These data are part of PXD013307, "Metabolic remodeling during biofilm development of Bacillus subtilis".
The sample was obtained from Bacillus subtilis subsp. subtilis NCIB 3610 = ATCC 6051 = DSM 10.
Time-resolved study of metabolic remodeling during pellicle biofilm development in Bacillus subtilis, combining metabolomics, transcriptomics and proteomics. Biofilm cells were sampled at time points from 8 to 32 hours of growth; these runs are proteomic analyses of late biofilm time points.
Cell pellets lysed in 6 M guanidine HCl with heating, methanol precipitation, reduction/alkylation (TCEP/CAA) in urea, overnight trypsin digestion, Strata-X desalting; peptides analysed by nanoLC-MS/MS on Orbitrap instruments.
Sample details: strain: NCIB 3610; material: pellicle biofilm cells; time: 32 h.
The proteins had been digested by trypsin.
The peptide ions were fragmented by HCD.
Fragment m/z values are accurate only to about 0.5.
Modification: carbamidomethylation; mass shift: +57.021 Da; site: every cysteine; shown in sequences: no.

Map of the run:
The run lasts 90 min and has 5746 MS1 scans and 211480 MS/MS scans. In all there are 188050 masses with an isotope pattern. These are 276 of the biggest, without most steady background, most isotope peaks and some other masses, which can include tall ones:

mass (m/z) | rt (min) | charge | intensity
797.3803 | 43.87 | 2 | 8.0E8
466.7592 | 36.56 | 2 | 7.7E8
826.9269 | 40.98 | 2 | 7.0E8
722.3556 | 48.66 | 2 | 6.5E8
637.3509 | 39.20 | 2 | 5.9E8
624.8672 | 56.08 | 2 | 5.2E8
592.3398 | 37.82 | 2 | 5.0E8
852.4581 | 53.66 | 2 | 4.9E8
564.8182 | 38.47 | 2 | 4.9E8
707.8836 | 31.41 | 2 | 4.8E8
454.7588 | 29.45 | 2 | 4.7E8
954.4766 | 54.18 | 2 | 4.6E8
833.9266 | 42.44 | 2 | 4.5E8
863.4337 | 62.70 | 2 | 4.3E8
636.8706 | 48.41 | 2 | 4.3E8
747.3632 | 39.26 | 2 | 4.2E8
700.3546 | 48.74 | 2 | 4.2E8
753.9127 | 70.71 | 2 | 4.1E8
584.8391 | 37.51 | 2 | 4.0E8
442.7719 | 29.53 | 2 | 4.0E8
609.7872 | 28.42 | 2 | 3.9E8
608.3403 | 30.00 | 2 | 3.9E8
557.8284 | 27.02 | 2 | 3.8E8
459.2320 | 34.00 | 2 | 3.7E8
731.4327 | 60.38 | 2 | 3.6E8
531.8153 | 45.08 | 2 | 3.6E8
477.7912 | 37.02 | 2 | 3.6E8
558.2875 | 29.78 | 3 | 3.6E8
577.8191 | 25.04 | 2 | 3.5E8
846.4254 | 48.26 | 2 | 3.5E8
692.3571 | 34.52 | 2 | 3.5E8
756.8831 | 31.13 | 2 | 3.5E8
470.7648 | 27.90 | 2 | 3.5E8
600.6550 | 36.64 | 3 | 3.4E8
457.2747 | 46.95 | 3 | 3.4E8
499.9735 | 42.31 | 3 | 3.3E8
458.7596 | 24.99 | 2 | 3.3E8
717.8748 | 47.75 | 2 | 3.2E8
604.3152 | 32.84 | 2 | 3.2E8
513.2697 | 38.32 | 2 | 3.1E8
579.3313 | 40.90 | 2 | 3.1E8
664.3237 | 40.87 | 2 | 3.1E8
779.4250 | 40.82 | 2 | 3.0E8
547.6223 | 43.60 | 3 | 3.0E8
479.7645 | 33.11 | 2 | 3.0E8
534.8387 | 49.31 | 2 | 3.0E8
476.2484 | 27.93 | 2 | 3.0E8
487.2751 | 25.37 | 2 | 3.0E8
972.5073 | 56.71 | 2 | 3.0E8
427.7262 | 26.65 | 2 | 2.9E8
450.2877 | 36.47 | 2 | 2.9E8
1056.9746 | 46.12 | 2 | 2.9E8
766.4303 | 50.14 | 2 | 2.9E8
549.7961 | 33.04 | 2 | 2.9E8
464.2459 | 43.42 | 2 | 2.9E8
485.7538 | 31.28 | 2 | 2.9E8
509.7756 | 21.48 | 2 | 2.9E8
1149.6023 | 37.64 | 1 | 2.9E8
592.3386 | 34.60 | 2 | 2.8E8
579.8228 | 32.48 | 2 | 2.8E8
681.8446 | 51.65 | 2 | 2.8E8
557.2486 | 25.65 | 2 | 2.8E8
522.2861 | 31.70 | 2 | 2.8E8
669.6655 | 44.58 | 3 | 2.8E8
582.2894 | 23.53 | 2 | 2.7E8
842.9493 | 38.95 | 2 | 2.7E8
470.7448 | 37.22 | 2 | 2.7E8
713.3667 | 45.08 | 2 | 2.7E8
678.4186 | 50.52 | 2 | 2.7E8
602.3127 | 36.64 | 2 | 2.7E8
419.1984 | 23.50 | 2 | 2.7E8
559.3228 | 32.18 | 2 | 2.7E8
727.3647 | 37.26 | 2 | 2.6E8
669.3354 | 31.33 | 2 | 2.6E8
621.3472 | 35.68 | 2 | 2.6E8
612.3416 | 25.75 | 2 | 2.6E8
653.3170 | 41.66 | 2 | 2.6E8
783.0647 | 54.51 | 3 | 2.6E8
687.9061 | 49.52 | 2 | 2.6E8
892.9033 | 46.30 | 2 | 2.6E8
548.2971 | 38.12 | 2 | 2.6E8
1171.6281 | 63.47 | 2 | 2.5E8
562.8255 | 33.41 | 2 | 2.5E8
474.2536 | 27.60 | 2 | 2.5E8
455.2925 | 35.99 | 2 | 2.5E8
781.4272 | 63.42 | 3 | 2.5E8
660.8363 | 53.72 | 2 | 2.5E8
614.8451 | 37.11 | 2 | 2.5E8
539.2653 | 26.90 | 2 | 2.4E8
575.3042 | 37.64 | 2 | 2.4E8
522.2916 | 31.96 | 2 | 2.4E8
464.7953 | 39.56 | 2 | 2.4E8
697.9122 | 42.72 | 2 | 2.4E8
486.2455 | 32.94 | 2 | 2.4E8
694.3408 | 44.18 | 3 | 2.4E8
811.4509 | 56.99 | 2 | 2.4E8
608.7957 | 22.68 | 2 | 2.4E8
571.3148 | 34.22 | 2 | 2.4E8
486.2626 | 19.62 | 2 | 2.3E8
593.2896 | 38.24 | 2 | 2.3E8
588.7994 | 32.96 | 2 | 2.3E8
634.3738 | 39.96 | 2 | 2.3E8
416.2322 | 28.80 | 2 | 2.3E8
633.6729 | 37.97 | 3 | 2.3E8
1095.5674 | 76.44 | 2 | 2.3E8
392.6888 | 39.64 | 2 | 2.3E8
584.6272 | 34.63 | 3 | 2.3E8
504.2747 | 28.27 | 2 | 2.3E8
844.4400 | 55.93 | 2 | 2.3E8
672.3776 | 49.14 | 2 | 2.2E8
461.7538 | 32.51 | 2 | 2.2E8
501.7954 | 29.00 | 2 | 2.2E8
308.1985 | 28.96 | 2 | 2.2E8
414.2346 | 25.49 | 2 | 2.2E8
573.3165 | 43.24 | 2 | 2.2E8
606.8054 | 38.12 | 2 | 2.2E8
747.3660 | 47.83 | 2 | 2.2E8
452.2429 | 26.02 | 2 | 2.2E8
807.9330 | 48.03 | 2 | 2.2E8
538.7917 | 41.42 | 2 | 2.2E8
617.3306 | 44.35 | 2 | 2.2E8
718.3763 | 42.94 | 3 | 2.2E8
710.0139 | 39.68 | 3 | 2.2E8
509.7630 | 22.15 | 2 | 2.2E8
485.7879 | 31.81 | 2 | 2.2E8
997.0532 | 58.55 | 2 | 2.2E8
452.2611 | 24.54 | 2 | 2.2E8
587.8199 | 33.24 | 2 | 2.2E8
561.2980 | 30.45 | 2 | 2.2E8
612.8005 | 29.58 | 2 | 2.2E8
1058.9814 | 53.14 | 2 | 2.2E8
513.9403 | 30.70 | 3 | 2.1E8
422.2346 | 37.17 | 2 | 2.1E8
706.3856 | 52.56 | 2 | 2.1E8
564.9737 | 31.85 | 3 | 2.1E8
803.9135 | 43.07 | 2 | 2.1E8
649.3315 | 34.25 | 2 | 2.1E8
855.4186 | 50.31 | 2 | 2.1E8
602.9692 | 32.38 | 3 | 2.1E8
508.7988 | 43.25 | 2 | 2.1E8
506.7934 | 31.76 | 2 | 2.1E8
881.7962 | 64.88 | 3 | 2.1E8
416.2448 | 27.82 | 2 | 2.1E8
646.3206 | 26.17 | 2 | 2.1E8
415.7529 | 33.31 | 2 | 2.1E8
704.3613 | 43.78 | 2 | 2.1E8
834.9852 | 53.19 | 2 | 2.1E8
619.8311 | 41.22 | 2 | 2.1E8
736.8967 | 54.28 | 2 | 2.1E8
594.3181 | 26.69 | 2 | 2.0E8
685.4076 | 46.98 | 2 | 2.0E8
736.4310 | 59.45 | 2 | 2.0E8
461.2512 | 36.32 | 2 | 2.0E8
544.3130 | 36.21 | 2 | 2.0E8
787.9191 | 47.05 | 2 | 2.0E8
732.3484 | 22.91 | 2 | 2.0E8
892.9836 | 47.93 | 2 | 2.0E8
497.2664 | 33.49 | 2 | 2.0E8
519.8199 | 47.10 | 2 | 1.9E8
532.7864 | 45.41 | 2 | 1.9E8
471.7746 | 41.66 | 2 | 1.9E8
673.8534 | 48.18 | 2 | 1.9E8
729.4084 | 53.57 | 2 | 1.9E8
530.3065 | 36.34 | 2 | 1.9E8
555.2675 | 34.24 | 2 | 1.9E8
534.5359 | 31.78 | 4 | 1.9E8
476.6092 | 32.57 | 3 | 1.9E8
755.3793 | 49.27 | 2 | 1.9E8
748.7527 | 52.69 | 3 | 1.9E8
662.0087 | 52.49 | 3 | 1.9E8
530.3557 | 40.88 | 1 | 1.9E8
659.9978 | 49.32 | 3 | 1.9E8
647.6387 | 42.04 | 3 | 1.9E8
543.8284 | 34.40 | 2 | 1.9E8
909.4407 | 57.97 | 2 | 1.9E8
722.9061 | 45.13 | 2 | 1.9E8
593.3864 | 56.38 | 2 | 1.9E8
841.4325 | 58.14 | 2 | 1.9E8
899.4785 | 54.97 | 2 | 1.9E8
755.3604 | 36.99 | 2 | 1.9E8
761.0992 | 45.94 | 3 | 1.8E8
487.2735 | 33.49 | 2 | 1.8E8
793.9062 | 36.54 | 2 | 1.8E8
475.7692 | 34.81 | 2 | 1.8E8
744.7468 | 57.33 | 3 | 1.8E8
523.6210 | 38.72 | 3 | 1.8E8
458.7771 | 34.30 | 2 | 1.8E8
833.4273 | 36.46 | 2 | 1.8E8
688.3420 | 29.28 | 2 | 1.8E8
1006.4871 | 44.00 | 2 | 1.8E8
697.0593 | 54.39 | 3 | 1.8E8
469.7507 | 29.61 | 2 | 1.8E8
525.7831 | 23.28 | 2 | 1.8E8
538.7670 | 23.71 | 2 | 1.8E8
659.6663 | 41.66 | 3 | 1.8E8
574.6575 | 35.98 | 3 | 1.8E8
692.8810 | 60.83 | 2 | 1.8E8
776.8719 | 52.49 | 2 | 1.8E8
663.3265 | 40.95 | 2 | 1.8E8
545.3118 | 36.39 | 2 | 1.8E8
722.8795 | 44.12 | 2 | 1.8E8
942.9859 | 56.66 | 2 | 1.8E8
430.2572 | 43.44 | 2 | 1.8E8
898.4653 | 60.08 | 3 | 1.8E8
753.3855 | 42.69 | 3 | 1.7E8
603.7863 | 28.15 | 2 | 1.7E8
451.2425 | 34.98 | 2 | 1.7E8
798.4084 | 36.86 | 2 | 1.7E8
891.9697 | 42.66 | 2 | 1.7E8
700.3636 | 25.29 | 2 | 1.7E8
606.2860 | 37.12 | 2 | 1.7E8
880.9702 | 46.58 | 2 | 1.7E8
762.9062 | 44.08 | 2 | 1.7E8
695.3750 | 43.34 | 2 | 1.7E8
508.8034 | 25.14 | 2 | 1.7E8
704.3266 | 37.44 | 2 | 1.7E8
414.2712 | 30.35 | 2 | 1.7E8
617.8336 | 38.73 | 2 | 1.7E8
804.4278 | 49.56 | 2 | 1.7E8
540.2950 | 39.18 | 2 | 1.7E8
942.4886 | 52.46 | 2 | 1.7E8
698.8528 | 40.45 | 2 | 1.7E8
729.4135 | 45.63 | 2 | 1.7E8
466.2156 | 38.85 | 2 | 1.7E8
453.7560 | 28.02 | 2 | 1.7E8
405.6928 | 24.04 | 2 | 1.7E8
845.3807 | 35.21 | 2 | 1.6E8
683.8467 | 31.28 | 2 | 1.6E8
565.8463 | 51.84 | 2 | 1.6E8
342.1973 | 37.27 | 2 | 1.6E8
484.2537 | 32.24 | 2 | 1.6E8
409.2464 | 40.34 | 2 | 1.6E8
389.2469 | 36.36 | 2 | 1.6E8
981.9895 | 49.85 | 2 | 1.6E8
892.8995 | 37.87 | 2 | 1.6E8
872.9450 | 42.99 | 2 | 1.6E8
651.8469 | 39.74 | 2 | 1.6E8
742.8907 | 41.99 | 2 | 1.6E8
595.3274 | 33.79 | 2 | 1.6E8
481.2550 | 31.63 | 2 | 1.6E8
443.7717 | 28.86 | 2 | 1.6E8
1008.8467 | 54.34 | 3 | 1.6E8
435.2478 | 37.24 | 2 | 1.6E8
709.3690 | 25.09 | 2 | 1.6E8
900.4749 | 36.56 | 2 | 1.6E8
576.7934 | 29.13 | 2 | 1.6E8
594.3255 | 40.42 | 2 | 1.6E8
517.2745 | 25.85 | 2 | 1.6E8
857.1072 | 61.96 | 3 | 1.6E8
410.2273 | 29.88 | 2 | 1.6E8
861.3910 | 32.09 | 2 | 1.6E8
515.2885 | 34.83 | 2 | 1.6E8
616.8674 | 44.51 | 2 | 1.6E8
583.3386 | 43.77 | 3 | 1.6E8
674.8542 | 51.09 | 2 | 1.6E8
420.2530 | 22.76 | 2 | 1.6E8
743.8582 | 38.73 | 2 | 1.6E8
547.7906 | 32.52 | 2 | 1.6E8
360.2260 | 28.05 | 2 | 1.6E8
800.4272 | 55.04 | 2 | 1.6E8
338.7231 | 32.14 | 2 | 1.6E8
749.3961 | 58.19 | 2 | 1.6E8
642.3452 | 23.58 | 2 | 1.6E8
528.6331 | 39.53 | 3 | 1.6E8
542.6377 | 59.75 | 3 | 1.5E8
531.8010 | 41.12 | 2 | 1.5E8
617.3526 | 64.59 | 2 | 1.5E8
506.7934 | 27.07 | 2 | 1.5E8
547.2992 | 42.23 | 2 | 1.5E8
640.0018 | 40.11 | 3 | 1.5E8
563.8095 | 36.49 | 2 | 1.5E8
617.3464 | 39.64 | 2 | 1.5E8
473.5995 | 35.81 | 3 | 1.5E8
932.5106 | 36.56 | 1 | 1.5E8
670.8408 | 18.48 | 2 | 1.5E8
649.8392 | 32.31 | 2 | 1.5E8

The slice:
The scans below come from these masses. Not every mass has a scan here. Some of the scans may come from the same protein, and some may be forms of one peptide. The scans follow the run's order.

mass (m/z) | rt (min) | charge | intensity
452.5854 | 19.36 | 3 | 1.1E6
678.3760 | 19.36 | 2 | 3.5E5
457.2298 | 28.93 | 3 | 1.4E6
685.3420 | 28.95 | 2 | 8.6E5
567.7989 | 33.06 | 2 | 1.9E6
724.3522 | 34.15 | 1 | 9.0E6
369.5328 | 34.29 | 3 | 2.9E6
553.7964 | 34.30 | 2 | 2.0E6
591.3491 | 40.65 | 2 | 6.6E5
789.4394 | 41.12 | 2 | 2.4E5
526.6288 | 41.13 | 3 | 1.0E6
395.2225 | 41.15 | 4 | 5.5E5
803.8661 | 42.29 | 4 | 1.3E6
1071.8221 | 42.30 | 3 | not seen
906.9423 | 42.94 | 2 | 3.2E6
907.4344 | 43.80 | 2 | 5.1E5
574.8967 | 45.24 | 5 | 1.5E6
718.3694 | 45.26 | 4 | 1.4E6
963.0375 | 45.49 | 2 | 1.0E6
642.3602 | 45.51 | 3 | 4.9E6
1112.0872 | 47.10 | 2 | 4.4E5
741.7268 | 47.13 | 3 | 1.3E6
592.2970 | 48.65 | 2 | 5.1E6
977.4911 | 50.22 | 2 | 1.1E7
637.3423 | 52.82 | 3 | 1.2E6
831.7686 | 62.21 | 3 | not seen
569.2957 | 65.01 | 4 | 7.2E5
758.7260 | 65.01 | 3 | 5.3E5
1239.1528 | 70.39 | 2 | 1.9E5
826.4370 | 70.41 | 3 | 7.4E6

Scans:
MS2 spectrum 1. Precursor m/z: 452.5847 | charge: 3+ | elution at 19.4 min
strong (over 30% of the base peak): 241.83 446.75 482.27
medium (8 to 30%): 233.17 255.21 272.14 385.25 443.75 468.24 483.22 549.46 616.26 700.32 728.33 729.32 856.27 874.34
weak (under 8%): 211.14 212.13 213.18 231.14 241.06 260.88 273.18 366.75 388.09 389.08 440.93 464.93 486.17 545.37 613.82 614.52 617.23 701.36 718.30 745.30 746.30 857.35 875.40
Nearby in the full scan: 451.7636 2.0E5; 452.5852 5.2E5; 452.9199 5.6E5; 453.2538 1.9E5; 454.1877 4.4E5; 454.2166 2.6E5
Assignment: EEARPYKPLPR
Certainty: almost certain, 99%
From: Probable tRNA-dihydrouridine synthase 2 (dus2, O31546)
Ions assigned:
  231.14 a2
  241.06 b2-H2O
  241.83 y4^2
  272.14 y2
  385.25 y3
  446.75 parent-H2O^3
  468.24 b4-H2O
  482.27 y4
  483.22 y4+i
  549.46 y9^2
  613.82 y10^2
  728.33 b6-H2O
  729.32 b6-H2O+i
  746.30 b6
  874.34 b7
  875.40 b7+i

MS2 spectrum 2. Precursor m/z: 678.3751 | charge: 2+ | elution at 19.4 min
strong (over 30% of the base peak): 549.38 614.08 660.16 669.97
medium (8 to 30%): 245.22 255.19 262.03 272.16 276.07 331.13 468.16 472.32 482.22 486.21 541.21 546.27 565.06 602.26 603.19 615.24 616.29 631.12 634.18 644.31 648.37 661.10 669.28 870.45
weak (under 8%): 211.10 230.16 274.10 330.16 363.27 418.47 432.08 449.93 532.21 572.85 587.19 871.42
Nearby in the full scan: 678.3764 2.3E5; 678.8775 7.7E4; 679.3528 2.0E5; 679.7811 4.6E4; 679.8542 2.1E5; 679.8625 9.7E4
The same neutral mass as scan 1, in a different charge state and at about the same time. The peaks in common include that scan's y2, y4, y9^2 and y10^2.
Assignment: EEARPYKPLPR
Certainty: almost certain, 98%
From: Probable tRNA-dihydrouridine synthase 2 (dus2, O31546)
Ions assigned:
  255.19 y2-NH3
  272.16 y2
  330.16 b3
  468.16 b4-H2O
  482.22 y4
  486.21 b4
  549.38 y9^2
  614.08 y10^2
  669.28 parent-H2O^2
  870.45 y7
  871.42 y7+i

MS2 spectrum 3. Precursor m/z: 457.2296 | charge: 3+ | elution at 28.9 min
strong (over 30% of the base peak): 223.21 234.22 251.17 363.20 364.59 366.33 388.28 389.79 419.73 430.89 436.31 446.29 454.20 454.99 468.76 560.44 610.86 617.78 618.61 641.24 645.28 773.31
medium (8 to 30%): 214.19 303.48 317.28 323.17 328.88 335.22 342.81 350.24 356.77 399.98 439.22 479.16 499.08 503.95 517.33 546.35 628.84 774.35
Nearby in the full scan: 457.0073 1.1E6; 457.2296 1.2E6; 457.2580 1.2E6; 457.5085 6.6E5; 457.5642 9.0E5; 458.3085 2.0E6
Assignment: LHLDLHDEYSK
Certainty: almost certain, 99%
From: Probable tRNA-dihydrouridine synthase 2 (dus2, O31546)
Ions assigned:
  223.21 a2
  234.22 y2
  251.17 b2
  389.79 y6^2
  419.73 y10^3
  446.29 y7^2
  479.16 b4
  503.95 y8^2
  560.44 y9^2
  628.84 y10^2
  641.24 y5

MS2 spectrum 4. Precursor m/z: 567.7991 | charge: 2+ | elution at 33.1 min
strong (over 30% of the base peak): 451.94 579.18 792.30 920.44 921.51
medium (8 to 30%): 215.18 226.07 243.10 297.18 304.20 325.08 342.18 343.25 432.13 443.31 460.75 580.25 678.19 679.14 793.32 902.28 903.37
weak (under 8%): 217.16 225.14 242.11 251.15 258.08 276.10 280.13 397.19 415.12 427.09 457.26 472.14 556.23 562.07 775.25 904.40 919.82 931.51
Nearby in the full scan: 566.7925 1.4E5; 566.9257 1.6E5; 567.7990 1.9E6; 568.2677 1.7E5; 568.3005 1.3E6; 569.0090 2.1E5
Assignment: TIQNVFQER
Certainty: almost certain, 99%
From: Uncharacterized protein YtxC (ytxC, P06569)
Ions assigned:
  215.18 b2
  304.20 y2
  325.08 b3-H2O
  343.25 b3
  415.12 y3-NH3
  432.13 y3
  451.94 y7-H2O^2
  457.26 b4
  460.75 y7^2
  556.23 b5
  562.07 y4-NH3
  579.18 y4
  580.25 y4+i
  678.19 y5
  679.14 y5+i
  775.25 y6-NH3
  792.30 y6
  793.32 y6+i
  903.37 y7-NH3
  904.40 y7-NH3+i
  920.44 y7
  921.51 y7+i

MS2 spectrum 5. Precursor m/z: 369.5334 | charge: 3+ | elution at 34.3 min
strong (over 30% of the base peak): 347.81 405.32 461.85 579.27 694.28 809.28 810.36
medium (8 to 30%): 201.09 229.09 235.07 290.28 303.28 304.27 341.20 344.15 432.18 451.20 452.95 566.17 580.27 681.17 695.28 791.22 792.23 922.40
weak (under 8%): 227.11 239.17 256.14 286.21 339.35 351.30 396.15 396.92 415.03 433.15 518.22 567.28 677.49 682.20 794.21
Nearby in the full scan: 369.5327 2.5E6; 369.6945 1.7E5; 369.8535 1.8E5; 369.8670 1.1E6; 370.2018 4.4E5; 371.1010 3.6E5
Assignment: ALLDDFERK
Certainty: almost certain, 99%
From: Probable tRNA-dihydrouridine synthase 2 (dus2, O31546)
Ions assigned:
  286.21 y2-NH3
  290.28 y4^2
  303.28 y2
  347.81 y5^2
  396.15 y6-H2O^2
  405.32 y6^2
  432.18 y3
  433.15 y3+i
  461.85 y7^2
  518.22 y8^2
  579.27 y4
  580.27 y4+i
  694.28 y5
  695.28 y5+i
  809.28 y6
  810.36 y6+i
  922.40 y7

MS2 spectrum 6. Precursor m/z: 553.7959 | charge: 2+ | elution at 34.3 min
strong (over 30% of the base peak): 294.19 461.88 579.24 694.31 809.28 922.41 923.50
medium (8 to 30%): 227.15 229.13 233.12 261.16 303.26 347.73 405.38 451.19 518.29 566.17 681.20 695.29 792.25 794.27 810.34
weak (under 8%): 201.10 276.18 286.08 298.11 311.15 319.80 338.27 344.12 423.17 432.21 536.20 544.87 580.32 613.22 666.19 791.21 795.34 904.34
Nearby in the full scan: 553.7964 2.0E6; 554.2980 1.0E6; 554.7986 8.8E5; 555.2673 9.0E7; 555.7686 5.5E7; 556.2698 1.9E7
The same neutral mass as scan 5, in a different charge state and at about the same time. The peaks in common include that scan's y4, y5, y5^2, y6, y6^2, y7, y7^2 and y8^2.
Assignment: ALLDDFERK
Certainty: almost certain, 99%
From: Probable tRNA-dihydrouridine synthase 2 (dus2, O31546)
Ions assigned:
  286.08 y2-NH3
  298.11 b3
  303.26 y2
  347.73 y5^2
  405.38 y6^2
  432.21 y3
  461.88 y7^2
  518.29 y8^2
  544.87 parent-H2O^2
  579.24 y4
  580.32 y4+i
  694.31 y5
  695.29 y5+i
  792.25 y6-NH3
  809.28 y6
  810.34 y6+i
  904.34 y7-H2O
  922.41 y7
  923.50 y7+i

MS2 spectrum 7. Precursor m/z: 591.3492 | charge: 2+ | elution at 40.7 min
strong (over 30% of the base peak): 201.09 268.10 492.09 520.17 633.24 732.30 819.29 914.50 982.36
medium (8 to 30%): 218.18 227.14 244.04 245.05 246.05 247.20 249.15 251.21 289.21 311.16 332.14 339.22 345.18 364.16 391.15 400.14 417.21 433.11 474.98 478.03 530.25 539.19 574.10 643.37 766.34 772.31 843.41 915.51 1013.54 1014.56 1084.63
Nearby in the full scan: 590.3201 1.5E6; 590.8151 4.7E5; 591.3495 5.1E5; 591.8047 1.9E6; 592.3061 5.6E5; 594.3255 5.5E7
Assignment: PAVAAELIQAAK
Certainty: almost certain, 99%
From: Probable tRNA-dihydrouridine synthase 2 (dus2, O31546)
Ions assigned:
  201.09 y2-NH3
  218.18 y2
  268.10 b3
  289.21 y3
  311.16 a4
  339.22 b4
  400.14 y4-NH3
  417.21 y4
  530.25 y5
  539.19 b6
  643.37 y6
  772.31 y7
  843.41 y8
  914.50 y9
  915.51 y9+i
  1013.54 y10
  1014.56 y10+i
  1084.63 y11

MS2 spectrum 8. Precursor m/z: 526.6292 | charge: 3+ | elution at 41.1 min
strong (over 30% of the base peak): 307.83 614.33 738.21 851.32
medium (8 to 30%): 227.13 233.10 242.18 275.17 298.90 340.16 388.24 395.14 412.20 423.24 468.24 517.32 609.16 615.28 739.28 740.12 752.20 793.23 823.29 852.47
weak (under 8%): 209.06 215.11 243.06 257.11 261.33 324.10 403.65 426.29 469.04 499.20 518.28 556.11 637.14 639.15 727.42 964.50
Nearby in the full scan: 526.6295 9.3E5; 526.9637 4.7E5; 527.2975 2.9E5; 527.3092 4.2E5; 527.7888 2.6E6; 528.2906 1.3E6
Assignment: VDAHWELIPEIKK
Certainty: almost certain, 99%
From: Probable tRNA-dihydrouridine synthase 2 (dus2, O31546)
Ions assigned:
  215.11 b2
  257.11 y2-H2O
  275.17 y2
  307.83 y5^2
  388.24 y3
  395.14 a4
  412.20 y7-NH3^2 or y7-H2O^2
  423.24 b4
  426.29 b7^2
  499.20 y4-H2O
  517.32 y4
  609.16 b5
  614.33 y5
  615.28 y5+i
  727.42 y6
  738.21 b6
  739.28 b6+i
  851.32 b7
  852.47 b7+i
  964.50 b8

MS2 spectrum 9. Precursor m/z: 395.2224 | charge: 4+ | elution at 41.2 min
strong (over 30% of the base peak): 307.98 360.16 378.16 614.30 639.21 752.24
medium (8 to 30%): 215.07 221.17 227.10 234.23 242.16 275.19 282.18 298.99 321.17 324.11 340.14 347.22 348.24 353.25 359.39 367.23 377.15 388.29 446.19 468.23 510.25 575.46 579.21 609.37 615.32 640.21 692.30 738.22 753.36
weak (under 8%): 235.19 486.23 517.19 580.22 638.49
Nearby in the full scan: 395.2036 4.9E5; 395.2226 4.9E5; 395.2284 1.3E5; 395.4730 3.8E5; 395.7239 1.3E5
The same neutral mass as scan 8, at another charge and at about the same time. The peaks in common include that scan's b2, b5, b6, y2, y3, y4, y5 and y5^2.
Assignment: VDAHWELIPEIKK
Certainty: almost certain, 99%
From: Probable tRNA-dihydrouridine synthase 2 (dus2, O31546)
Ions assigned:
  215.07 b2
  275.19 y2
  307.98 y5^2
  324.11 y8^3
  388.29 y3
  517.19 y4
  609.37 b5
  614.30 y5
  615.32 y5+i
  738.22 b6

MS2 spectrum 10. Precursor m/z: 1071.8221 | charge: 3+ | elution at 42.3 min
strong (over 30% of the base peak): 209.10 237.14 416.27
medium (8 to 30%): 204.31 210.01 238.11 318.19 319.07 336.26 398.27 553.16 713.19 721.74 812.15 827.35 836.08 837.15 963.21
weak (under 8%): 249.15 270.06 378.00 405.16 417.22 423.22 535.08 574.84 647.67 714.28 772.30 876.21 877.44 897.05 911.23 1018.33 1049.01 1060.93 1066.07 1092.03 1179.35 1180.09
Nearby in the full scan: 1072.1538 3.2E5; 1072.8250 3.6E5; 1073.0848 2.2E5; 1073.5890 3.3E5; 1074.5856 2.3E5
Assignment: HVVSEAGRPDVFFTEFTNSESYCHPDGK isolated at M+1
Certainty: almost certain, 98%
From: Probable tRNA-dihydrouridine synthase 2 (dus2, O31546)
Ions assigned:
  204.31 y2
  209.10 a2
  237.14 b2
  318.19 b3-H2O
  336.26 b3
  398.27 y4-H2O
  405.16 b4-H2O
  416.27 y4
  417.22 y4+i
  423.22 b4
  553.16 y5
  713.19 y6
  714.28 y6+i
  721.74 b13^2
  836.08 y14^2 or b15^2
  876.21 y7
  877.44 y15-H2O^2
  963.21 y8
  1060.93 b19^2
  1179.35 y10
  1180.09 y20-H2O^2

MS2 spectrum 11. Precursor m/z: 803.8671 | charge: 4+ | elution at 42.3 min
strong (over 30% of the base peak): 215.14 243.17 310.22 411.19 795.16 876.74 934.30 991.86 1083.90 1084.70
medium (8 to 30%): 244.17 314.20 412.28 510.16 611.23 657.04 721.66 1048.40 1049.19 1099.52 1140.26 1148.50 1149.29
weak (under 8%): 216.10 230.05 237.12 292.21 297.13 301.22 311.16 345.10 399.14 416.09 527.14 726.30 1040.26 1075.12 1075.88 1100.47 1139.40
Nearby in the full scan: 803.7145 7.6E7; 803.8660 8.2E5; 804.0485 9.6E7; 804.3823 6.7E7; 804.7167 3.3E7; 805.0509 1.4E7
Assignment: HVVSEAGRPDVFFTEFTNSESYCHPDGK
Certainty: about even, 60%
Other candidates: other [about even, 40%]
From: Probable tRNA-dihydrouridine synthase 2 (dus2, O31546), if the peptide is right
Ions assigned:
  237.12 b2
  301.22 y3-H2O
  399.14 y4-NH3
  416.09 y4
  721.66 b13^2
  1048.40 b10
  1140.26 y19^2

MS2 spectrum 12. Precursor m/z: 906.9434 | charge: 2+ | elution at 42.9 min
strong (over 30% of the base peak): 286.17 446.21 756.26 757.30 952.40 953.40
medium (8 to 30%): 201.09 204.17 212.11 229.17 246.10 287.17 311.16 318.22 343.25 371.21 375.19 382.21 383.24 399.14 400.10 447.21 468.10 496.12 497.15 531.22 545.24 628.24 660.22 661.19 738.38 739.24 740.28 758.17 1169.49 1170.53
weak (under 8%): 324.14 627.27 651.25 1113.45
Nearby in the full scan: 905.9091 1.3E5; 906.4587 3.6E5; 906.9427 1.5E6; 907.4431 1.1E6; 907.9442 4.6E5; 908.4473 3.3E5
Assignment: GLDINMGCPVPNVAGNGK
Certainty: almost certain, 99%
From: Probable tRNA-dihydrouridine synthase 2 (dus2, O31546)
Ions assigned:
  204.17 y2
  286.17 b3
  318.22 y3
  371.21 a4
  375.19 y4
  399.14 b4
  446.21 y5
  447.21 y5+i
  496.12 b5-NH3
  545.24 y6
  627.27 b6-NH3
  651.25 y13^2
  738.38 y8-H2O
  739.24 y8-NH3
  756.26 y8
  952.40 y10
  1169.49 y12

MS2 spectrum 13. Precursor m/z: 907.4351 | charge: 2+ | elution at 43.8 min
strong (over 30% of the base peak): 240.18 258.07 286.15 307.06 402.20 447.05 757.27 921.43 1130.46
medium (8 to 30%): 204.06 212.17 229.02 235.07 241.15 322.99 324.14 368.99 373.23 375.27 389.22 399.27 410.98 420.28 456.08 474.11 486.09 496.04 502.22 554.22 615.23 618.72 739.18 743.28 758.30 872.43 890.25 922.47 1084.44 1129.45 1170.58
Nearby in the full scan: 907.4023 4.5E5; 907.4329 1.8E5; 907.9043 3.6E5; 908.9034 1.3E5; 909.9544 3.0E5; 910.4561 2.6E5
Compared with scan 12, this peptide measures about 0.98 Da heavier. Shared peaks include that scan's b3, b4 and y2.
Assignment: GLDINMGCPVPNVAGN[+0.9840]GK
Certainty: more likely than not, 65%
Other candidates: GLDINMGCPVPN[+0.9840]VAGNGK [less likely, 5%]; other [less likely, 30%]
From: Probable tRNA-dihydrouridine synthase 2 (dus2, O31546), if the peptide is right
Ions assigned under the best match:
  204.06 y2
  258.07 a3
  286.15 b3
  399.27 b4
  447.05 y5
  496.04 b5-NH3
  739.18 y8-H2O
  757.27 y8
  758.30 y8+i
  1170.58 y12

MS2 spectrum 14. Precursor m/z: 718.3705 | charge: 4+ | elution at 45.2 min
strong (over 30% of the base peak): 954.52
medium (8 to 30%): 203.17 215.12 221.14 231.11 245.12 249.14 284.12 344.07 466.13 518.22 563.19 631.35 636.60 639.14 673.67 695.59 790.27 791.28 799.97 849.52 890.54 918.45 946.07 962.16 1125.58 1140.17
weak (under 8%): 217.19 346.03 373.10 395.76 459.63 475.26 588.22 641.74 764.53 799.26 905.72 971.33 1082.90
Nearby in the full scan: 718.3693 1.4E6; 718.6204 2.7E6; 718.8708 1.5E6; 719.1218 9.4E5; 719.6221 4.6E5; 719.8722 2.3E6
Assignment: LTFTEDEQPIVAHIWGDKPENFRK
Certainty: highly likely, 90%
From: Probable tRNA-dihydrouridine synthase 2 (dus2, O31546)
Ions assigned:
  215.12 b2
  344.07 b3-H2O
  395.76 y6^2
  459.63 y7^2
  636.60 y16^3
  695.59 y11^2
  790.27 y6
  791.28 y6+i
  799.26 y13^2
  905.72 y15^2
  918.45 y7
  1082.90 y18^2
  1140.17 y19^2

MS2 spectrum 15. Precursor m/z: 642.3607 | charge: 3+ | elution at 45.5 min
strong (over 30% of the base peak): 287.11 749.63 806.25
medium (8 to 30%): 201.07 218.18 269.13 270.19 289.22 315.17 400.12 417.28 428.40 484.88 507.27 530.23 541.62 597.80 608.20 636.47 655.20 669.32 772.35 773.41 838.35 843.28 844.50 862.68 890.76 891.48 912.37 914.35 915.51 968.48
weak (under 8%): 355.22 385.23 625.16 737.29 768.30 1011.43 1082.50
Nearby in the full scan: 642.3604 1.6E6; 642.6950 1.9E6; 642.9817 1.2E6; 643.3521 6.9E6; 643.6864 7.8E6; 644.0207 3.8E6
Relative to scan 7, the neutral mass is about 743.38 Da heavier. Recurring here: scan 7's y2, y3, y4, y5, y7, y8 and y9. Moved by the same mass: scan 7's b3 to 1011.43 (b10 here), b4 to 1082.50 (b11 here).
Assignment: GSGLICRPAVAAELIQAAK
Certainty: almost certain, 99%
From: Probable tRNA-dihydrouridine synthase 2 (dus2, O31546)
Ions assigned:
  201.07 y2-NH3
  218.18 y2
  287.11 a4
  289.22 y3
  315.17 b4
  400.12 y4-NH3 or a5
  417.28 y4
  428.40 b5
  507.27 y10^2
  530.23 y5
  541.62 b11^2
  636.47 parent-H2O^3
  669.32 y13^2
  749.63 y14^2
  772.35 y7
  773.41 y7+i
  806.25 y15^2
  843.28 y8
  862.68 y16^2
  891.48 y17^2
  912.37 b9
  914.35 y9
  915.51 y9+i
  1011.43 b10
  1082.50 b11

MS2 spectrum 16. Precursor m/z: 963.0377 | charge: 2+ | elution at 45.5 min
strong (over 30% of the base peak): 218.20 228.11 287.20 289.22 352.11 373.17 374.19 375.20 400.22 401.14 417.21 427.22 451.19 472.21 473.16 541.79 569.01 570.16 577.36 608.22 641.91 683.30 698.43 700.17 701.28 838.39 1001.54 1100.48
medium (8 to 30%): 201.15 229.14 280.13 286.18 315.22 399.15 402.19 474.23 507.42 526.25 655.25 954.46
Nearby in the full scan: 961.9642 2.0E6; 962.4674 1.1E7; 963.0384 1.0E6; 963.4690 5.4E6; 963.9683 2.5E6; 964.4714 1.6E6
Same neutral mass as scan 15, in a different charge state and at about the same time. Shared peaks include scan 15's b4, y2, y3, y4 and y10^2.
Assignment: GSGLICRPAVAAELIQAAK
Certainty: almost certain, 99%
From: Probable tRNA-dihydrouridine synthase 2 (dus2, O31546)
Ions assigned:
  201.15 y2-NH3
  218.20 y2
  289.22 y3
  315.22 b4
  399.15 y4-H2O
  417.21 y4
  507.42 y10^2

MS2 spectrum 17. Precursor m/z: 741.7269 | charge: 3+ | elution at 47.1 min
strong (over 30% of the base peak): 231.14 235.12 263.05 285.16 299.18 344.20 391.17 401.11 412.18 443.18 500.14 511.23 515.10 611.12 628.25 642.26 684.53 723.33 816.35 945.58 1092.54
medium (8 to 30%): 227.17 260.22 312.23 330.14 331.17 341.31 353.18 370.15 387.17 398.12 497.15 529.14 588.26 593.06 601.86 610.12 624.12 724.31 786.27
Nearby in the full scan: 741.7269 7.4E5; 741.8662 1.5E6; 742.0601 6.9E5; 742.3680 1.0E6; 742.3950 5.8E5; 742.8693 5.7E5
Assignment: LRDEVAPDTLLTINGDIPDR
Certainty: highly likely, 90%
From: Probable tRNA-dihydrouridine synthase 2 (dus2, O31546)
Ions assigned:
  370.15 y3-NH3
  387.17 y3
  391.17 b7^2
  497.15 b4-NH3
  500.14 y4
  684.53 b6
  786.27 y7

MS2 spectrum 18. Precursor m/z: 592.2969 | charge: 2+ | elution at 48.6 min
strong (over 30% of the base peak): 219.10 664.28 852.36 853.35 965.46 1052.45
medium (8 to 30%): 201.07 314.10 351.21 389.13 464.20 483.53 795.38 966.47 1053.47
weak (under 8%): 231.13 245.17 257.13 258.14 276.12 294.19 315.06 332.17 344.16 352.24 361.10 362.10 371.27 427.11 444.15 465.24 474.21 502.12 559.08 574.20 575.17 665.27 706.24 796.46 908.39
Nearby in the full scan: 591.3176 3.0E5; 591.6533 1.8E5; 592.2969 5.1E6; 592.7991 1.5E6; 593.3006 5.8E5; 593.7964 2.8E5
Assignment: MSIGMAELGFK
Certainty: almost certain, 99%
From: Probable tRNA-dihydrouridine synthase 2 (dus2, O31546)
Ions assigned:
  201.07 b2-H2O
  219.10 b2
  276.12 y2-H2O
  294.19 y2
  314.10 b3-H2O
  332.17 b3
  351.21 y3
  352.24 y3+i
  361.10 a4
  371.27 b4-H2O
  389.13 b4
  464.20 y4
  465.24 y4+i
  474.21 y9-H2O^2
  483.53 y9^2
  502.12 b5-H2O
  574.20 b6-NH3
  664.28 y6
  665.27 y6+i
  795.38 y7
  796.46 y7+i
  852.36 y8
  853.35 y8+i
  965.46 y9
  966.47 y9+i
  1052.45 y10
  1053.47 y10+i

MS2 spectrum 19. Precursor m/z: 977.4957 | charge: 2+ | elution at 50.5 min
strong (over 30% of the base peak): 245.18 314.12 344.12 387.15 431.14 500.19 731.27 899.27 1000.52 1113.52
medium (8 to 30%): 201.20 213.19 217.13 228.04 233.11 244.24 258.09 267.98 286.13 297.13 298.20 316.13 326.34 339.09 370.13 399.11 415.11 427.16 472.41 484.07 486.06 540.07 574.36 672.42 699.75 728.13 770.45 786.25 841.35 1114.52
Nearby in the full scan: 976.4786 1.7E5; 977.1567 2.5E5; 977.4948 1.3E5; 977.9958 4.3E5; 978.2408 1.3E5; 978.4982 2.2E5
Relative to scan 17, this peptide measures about 269.18 Da lighter. The peaks in common include scan 17's y3, y4 and y7. Moved by the same mass: scan 17's b6 to 415.11 (b4 here).
Assignment: DEVAPDTLLTINGDIPDR
Certainty: almost certain, 99%
From: Probable tRNA-dihydrouridine synthase 2 (dus2, O31546)
Ions assigned:
  217.13 a2
  228.04 b2-NH3
  245.18 b2
  316.13 a3
  344.12 b3
  370.13 y3-NH3
  387.15 y3
  415.11 b4
  500.19 y4
  672.42 y6
  728.13 b7
  770.45 y14^2
  786.25 y7
  841.35 b8
  899.27 y8
  1000.52 y9
  1113.52 y10
  1114.52 y10+i

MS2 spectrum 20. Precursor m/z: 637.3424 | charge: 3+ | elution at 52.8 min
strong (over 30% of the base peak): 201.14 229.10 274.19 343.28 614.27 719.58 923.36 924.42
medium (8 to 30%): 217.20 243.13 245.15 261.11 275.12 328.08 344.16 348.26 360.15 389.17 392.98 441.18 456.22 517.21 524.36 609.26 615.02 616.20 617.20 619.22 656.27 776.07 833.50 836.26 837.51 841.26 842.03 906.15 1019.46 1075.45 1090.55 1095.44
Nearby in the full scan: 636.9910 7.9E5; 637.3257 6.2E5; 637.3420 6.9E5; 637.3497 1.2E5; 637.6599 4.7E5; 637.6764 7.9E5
Assignment: VEMLPLHAFTDAEIPVK
Certainty: almost certain, 99%
From: Uncharacterized protein YtxC (ytxC, P06569)
Ions assigned:
  201.14 a2
  229.10 b2
  343.28 y3
  360.15 b3
  456.22 y4
  614.27 y11^2
  656.27 y6
  719.58 y13^2
  776.07 y14^2
  841.26 y15^2
  906.15 y16^2
  1019.46 y9
  1090.55 y10

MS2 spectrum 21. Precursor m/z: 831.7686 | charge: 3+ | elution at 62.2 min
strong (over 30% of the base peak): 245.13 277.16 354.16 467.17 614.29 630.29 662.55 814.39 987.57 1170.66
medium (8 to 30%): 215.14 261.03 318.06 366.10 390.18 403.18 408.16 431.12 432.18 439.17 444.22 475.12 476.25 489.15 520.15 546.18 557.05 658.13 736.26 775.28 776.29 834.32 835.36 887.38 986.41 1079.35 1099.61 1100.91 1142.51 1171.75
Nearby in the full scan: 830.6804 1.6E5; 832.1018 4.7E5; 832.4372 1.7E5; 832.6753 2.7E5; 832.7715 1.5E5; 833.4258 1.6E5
Assignment: ELPRPFFVLAPM[+15.9949]EDVTDVVFR
Certainty: highly likely, 90%
From: Probable tRNA-dihydrouridine synthase 2 (dus2, O31546)
Ions assigned:
  215.14 a2
  318.06 y5^2
  403.18 y3-H2O
  444.22 b7^2
  520.15 y4
  662.55 y11^2
  736.26 y6
  835.36 y7
  887.38 b7
  986.41 b8
  987.57 b17^2
  1079.35 y9
  1099.61 b9
  1170.66 b10
  1171.75 b10+i

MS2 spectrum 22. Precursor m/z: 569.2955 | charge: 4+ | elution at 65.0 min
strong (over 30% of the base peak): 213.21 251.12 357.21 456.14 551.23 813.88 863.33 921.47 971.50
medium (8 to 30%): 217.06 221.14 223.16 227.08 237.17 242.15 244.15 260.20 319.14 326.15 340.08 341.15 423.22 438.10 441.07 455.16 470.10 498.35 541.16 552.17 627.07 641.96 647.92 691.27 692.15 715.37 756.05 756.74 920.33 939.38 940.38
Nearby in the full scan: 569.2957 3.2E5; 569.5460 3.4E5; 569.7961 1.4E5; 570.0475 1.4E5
Assignment: LGYTDVDEWREWLTHILK
Certainty: almost certain, 99%
From: Probable tRNA-dihydrouridine synthase 2 (dus2, O31546)
Ions assigned:
  242.15 y2-H2O
  260.20 y2
  456.14 y7^2
  647.92 y15^3
  691.27 y10^2
  756.05 y11^2
  813.88 y12^2
  863.33 y13^2
  920.33 y14^2
  971.50 y15^2

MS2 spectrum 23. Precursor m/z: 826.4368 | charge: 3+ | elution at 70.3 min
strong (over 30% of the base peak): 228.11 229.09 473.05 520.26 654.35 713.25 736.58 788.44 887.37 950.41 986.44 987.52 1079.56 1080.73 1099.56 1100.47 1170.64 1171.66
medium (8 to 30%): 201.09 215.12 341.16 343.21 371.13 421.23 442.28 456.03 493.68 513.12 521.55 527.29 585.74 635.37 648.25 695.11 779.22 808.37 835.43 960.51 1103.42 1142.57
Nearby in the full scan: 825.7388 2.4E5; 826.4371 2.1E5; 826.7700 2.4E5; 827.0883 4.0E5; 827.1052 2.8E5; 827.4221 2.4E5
Relative to scan 21, this peptide measures about 16.00 Da lighter. The peaks in common include scan 21's b7, b8, b9, b10, y4, y7 and y9. Shifted by that mass, divided by the ion's charge: that scan's y11^2 to 654.35.
Assignment: ELPRPFFVLAPMEDVTDVVFR
Certainty: almost certain, 99%
From: Probable tRNA-dihydrouridine synthase 2 (dus2, O31546)
Ions assigned:
  215.12 a2
  371.13 b6^2
  421.23 y3
  493.68 b8^2
  520.26 y4
  585.74 b10^2
  635.37 y5
  654.35 y11^2
  835.43 y7
  887.37 b7
  950.41 y8
  986.44 b8
  987.52 b8+i
  1079.56 y9
  1080.73 y9+i
  1099.56 b9
  1100.47 b9+i
  1170.64 b10
  1171.66 b10+i

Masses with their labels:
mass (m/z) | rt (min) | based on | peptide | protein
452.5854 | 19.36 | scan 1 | EEARPYKPLPR | dus2
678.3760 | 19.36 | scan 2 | EEARPYKPLPR | dus2
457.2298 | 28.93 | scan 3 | LHLDLHDEYSK | dus2
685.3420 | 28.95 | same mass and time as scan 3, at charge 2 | LHLDLHDEYSK | dus2
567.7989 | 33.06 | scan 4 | TIQNVFQER | ytxC
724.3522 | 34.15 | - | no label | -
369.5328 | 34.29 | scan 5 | ALLDDFERK | dus2
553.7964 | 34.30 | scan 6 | ALLDDFERK | dus2
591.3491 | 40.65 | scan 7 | PAVAAELIQAAK | dus2
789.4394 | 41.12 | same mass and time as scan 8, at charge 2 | VDAHWELIPEIKK | dus2
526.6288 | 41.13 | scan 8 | VDAHWELIPEIKK | dus2
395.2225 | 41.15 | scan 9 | VDAHWELIPEIKK | dus2
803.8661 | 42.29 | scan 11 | HVVSEAGRPDVFFTEFTNSESYCHPDGK (uncertain) | dus2, if the peptide is right
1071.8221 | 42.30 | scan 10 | HVVSEAGRPDVFFTEFTNSESYCHPDGK isolated at M+1 | dus2
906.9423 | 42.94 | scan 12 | GLDINMGCPVPNVAGNGK | dus2
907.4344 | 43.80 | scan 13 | GLDINMGCPVPNVAGN[+0.9840]GK (uncertain) | dus2, if the peptide is right
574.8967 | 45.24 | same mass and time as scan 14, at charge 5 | LTFTEDEQPIVAHIWGDKPENFRK | dus2
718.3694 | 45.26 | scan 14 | LTFTEDEQPIVAHIWGDKPENFRK | dus2
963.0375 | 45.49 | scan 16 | GSGLICRPAVAAELIQAAK | dus2
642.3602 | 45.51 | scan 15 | GSGLICRPAVAAELIQAAK | dus2
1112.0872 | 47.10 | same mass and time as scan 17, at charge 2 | LRDEVAPDTLLTINGDIPDR | dus2
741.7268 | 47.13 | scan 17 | LRDEVAPDTLLTINGDIPDR | dus2
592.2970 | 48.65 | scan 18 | MSIGMAELGFK | dus2
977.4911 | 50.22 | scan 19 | DEVAPDTLLTINGDIPDR | dus2
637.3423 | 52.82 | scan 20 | VEMLPLHAFTDAEIPVK | ytxC
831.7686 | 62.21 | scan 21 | ELPRPFFVLAPM[+15.9949]EDVTDVVFR | dus2
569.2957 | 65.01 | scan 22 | LGYTDVDEWREWLTHILK | dus2
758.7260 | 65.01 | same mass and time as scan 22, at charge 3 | LGYTDVDEWREWLTHILK | dus2
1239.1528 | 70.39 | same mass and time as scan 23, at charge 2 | ELPRPFFVLAPMEDVTDVVFR | dus2
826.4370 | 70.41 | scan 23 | ELPRPFFVLAPMEDVTDVVFR | dus2

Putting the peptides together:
- Scans 1, 2, 3, 5, 6, 7, 8, 9, 10, 12, 14, 15, 16, 17, 18, 19, 21, 22 and 23: 14 peptides of Probable tRNA-dihydrouridine synthase 2 (dus2, O31546). These scans cover residues 8-56, 63-134, 146-163, 182-214, 260-281 and 311-319 of its 325 residues. Scans 11 and 13 may belong here too.
- Scans 4 and 20: 2 peptides of Uncharacterized protein YtxC (ytxC, P06569). These scans cover residues 252-277 of its 281 residues.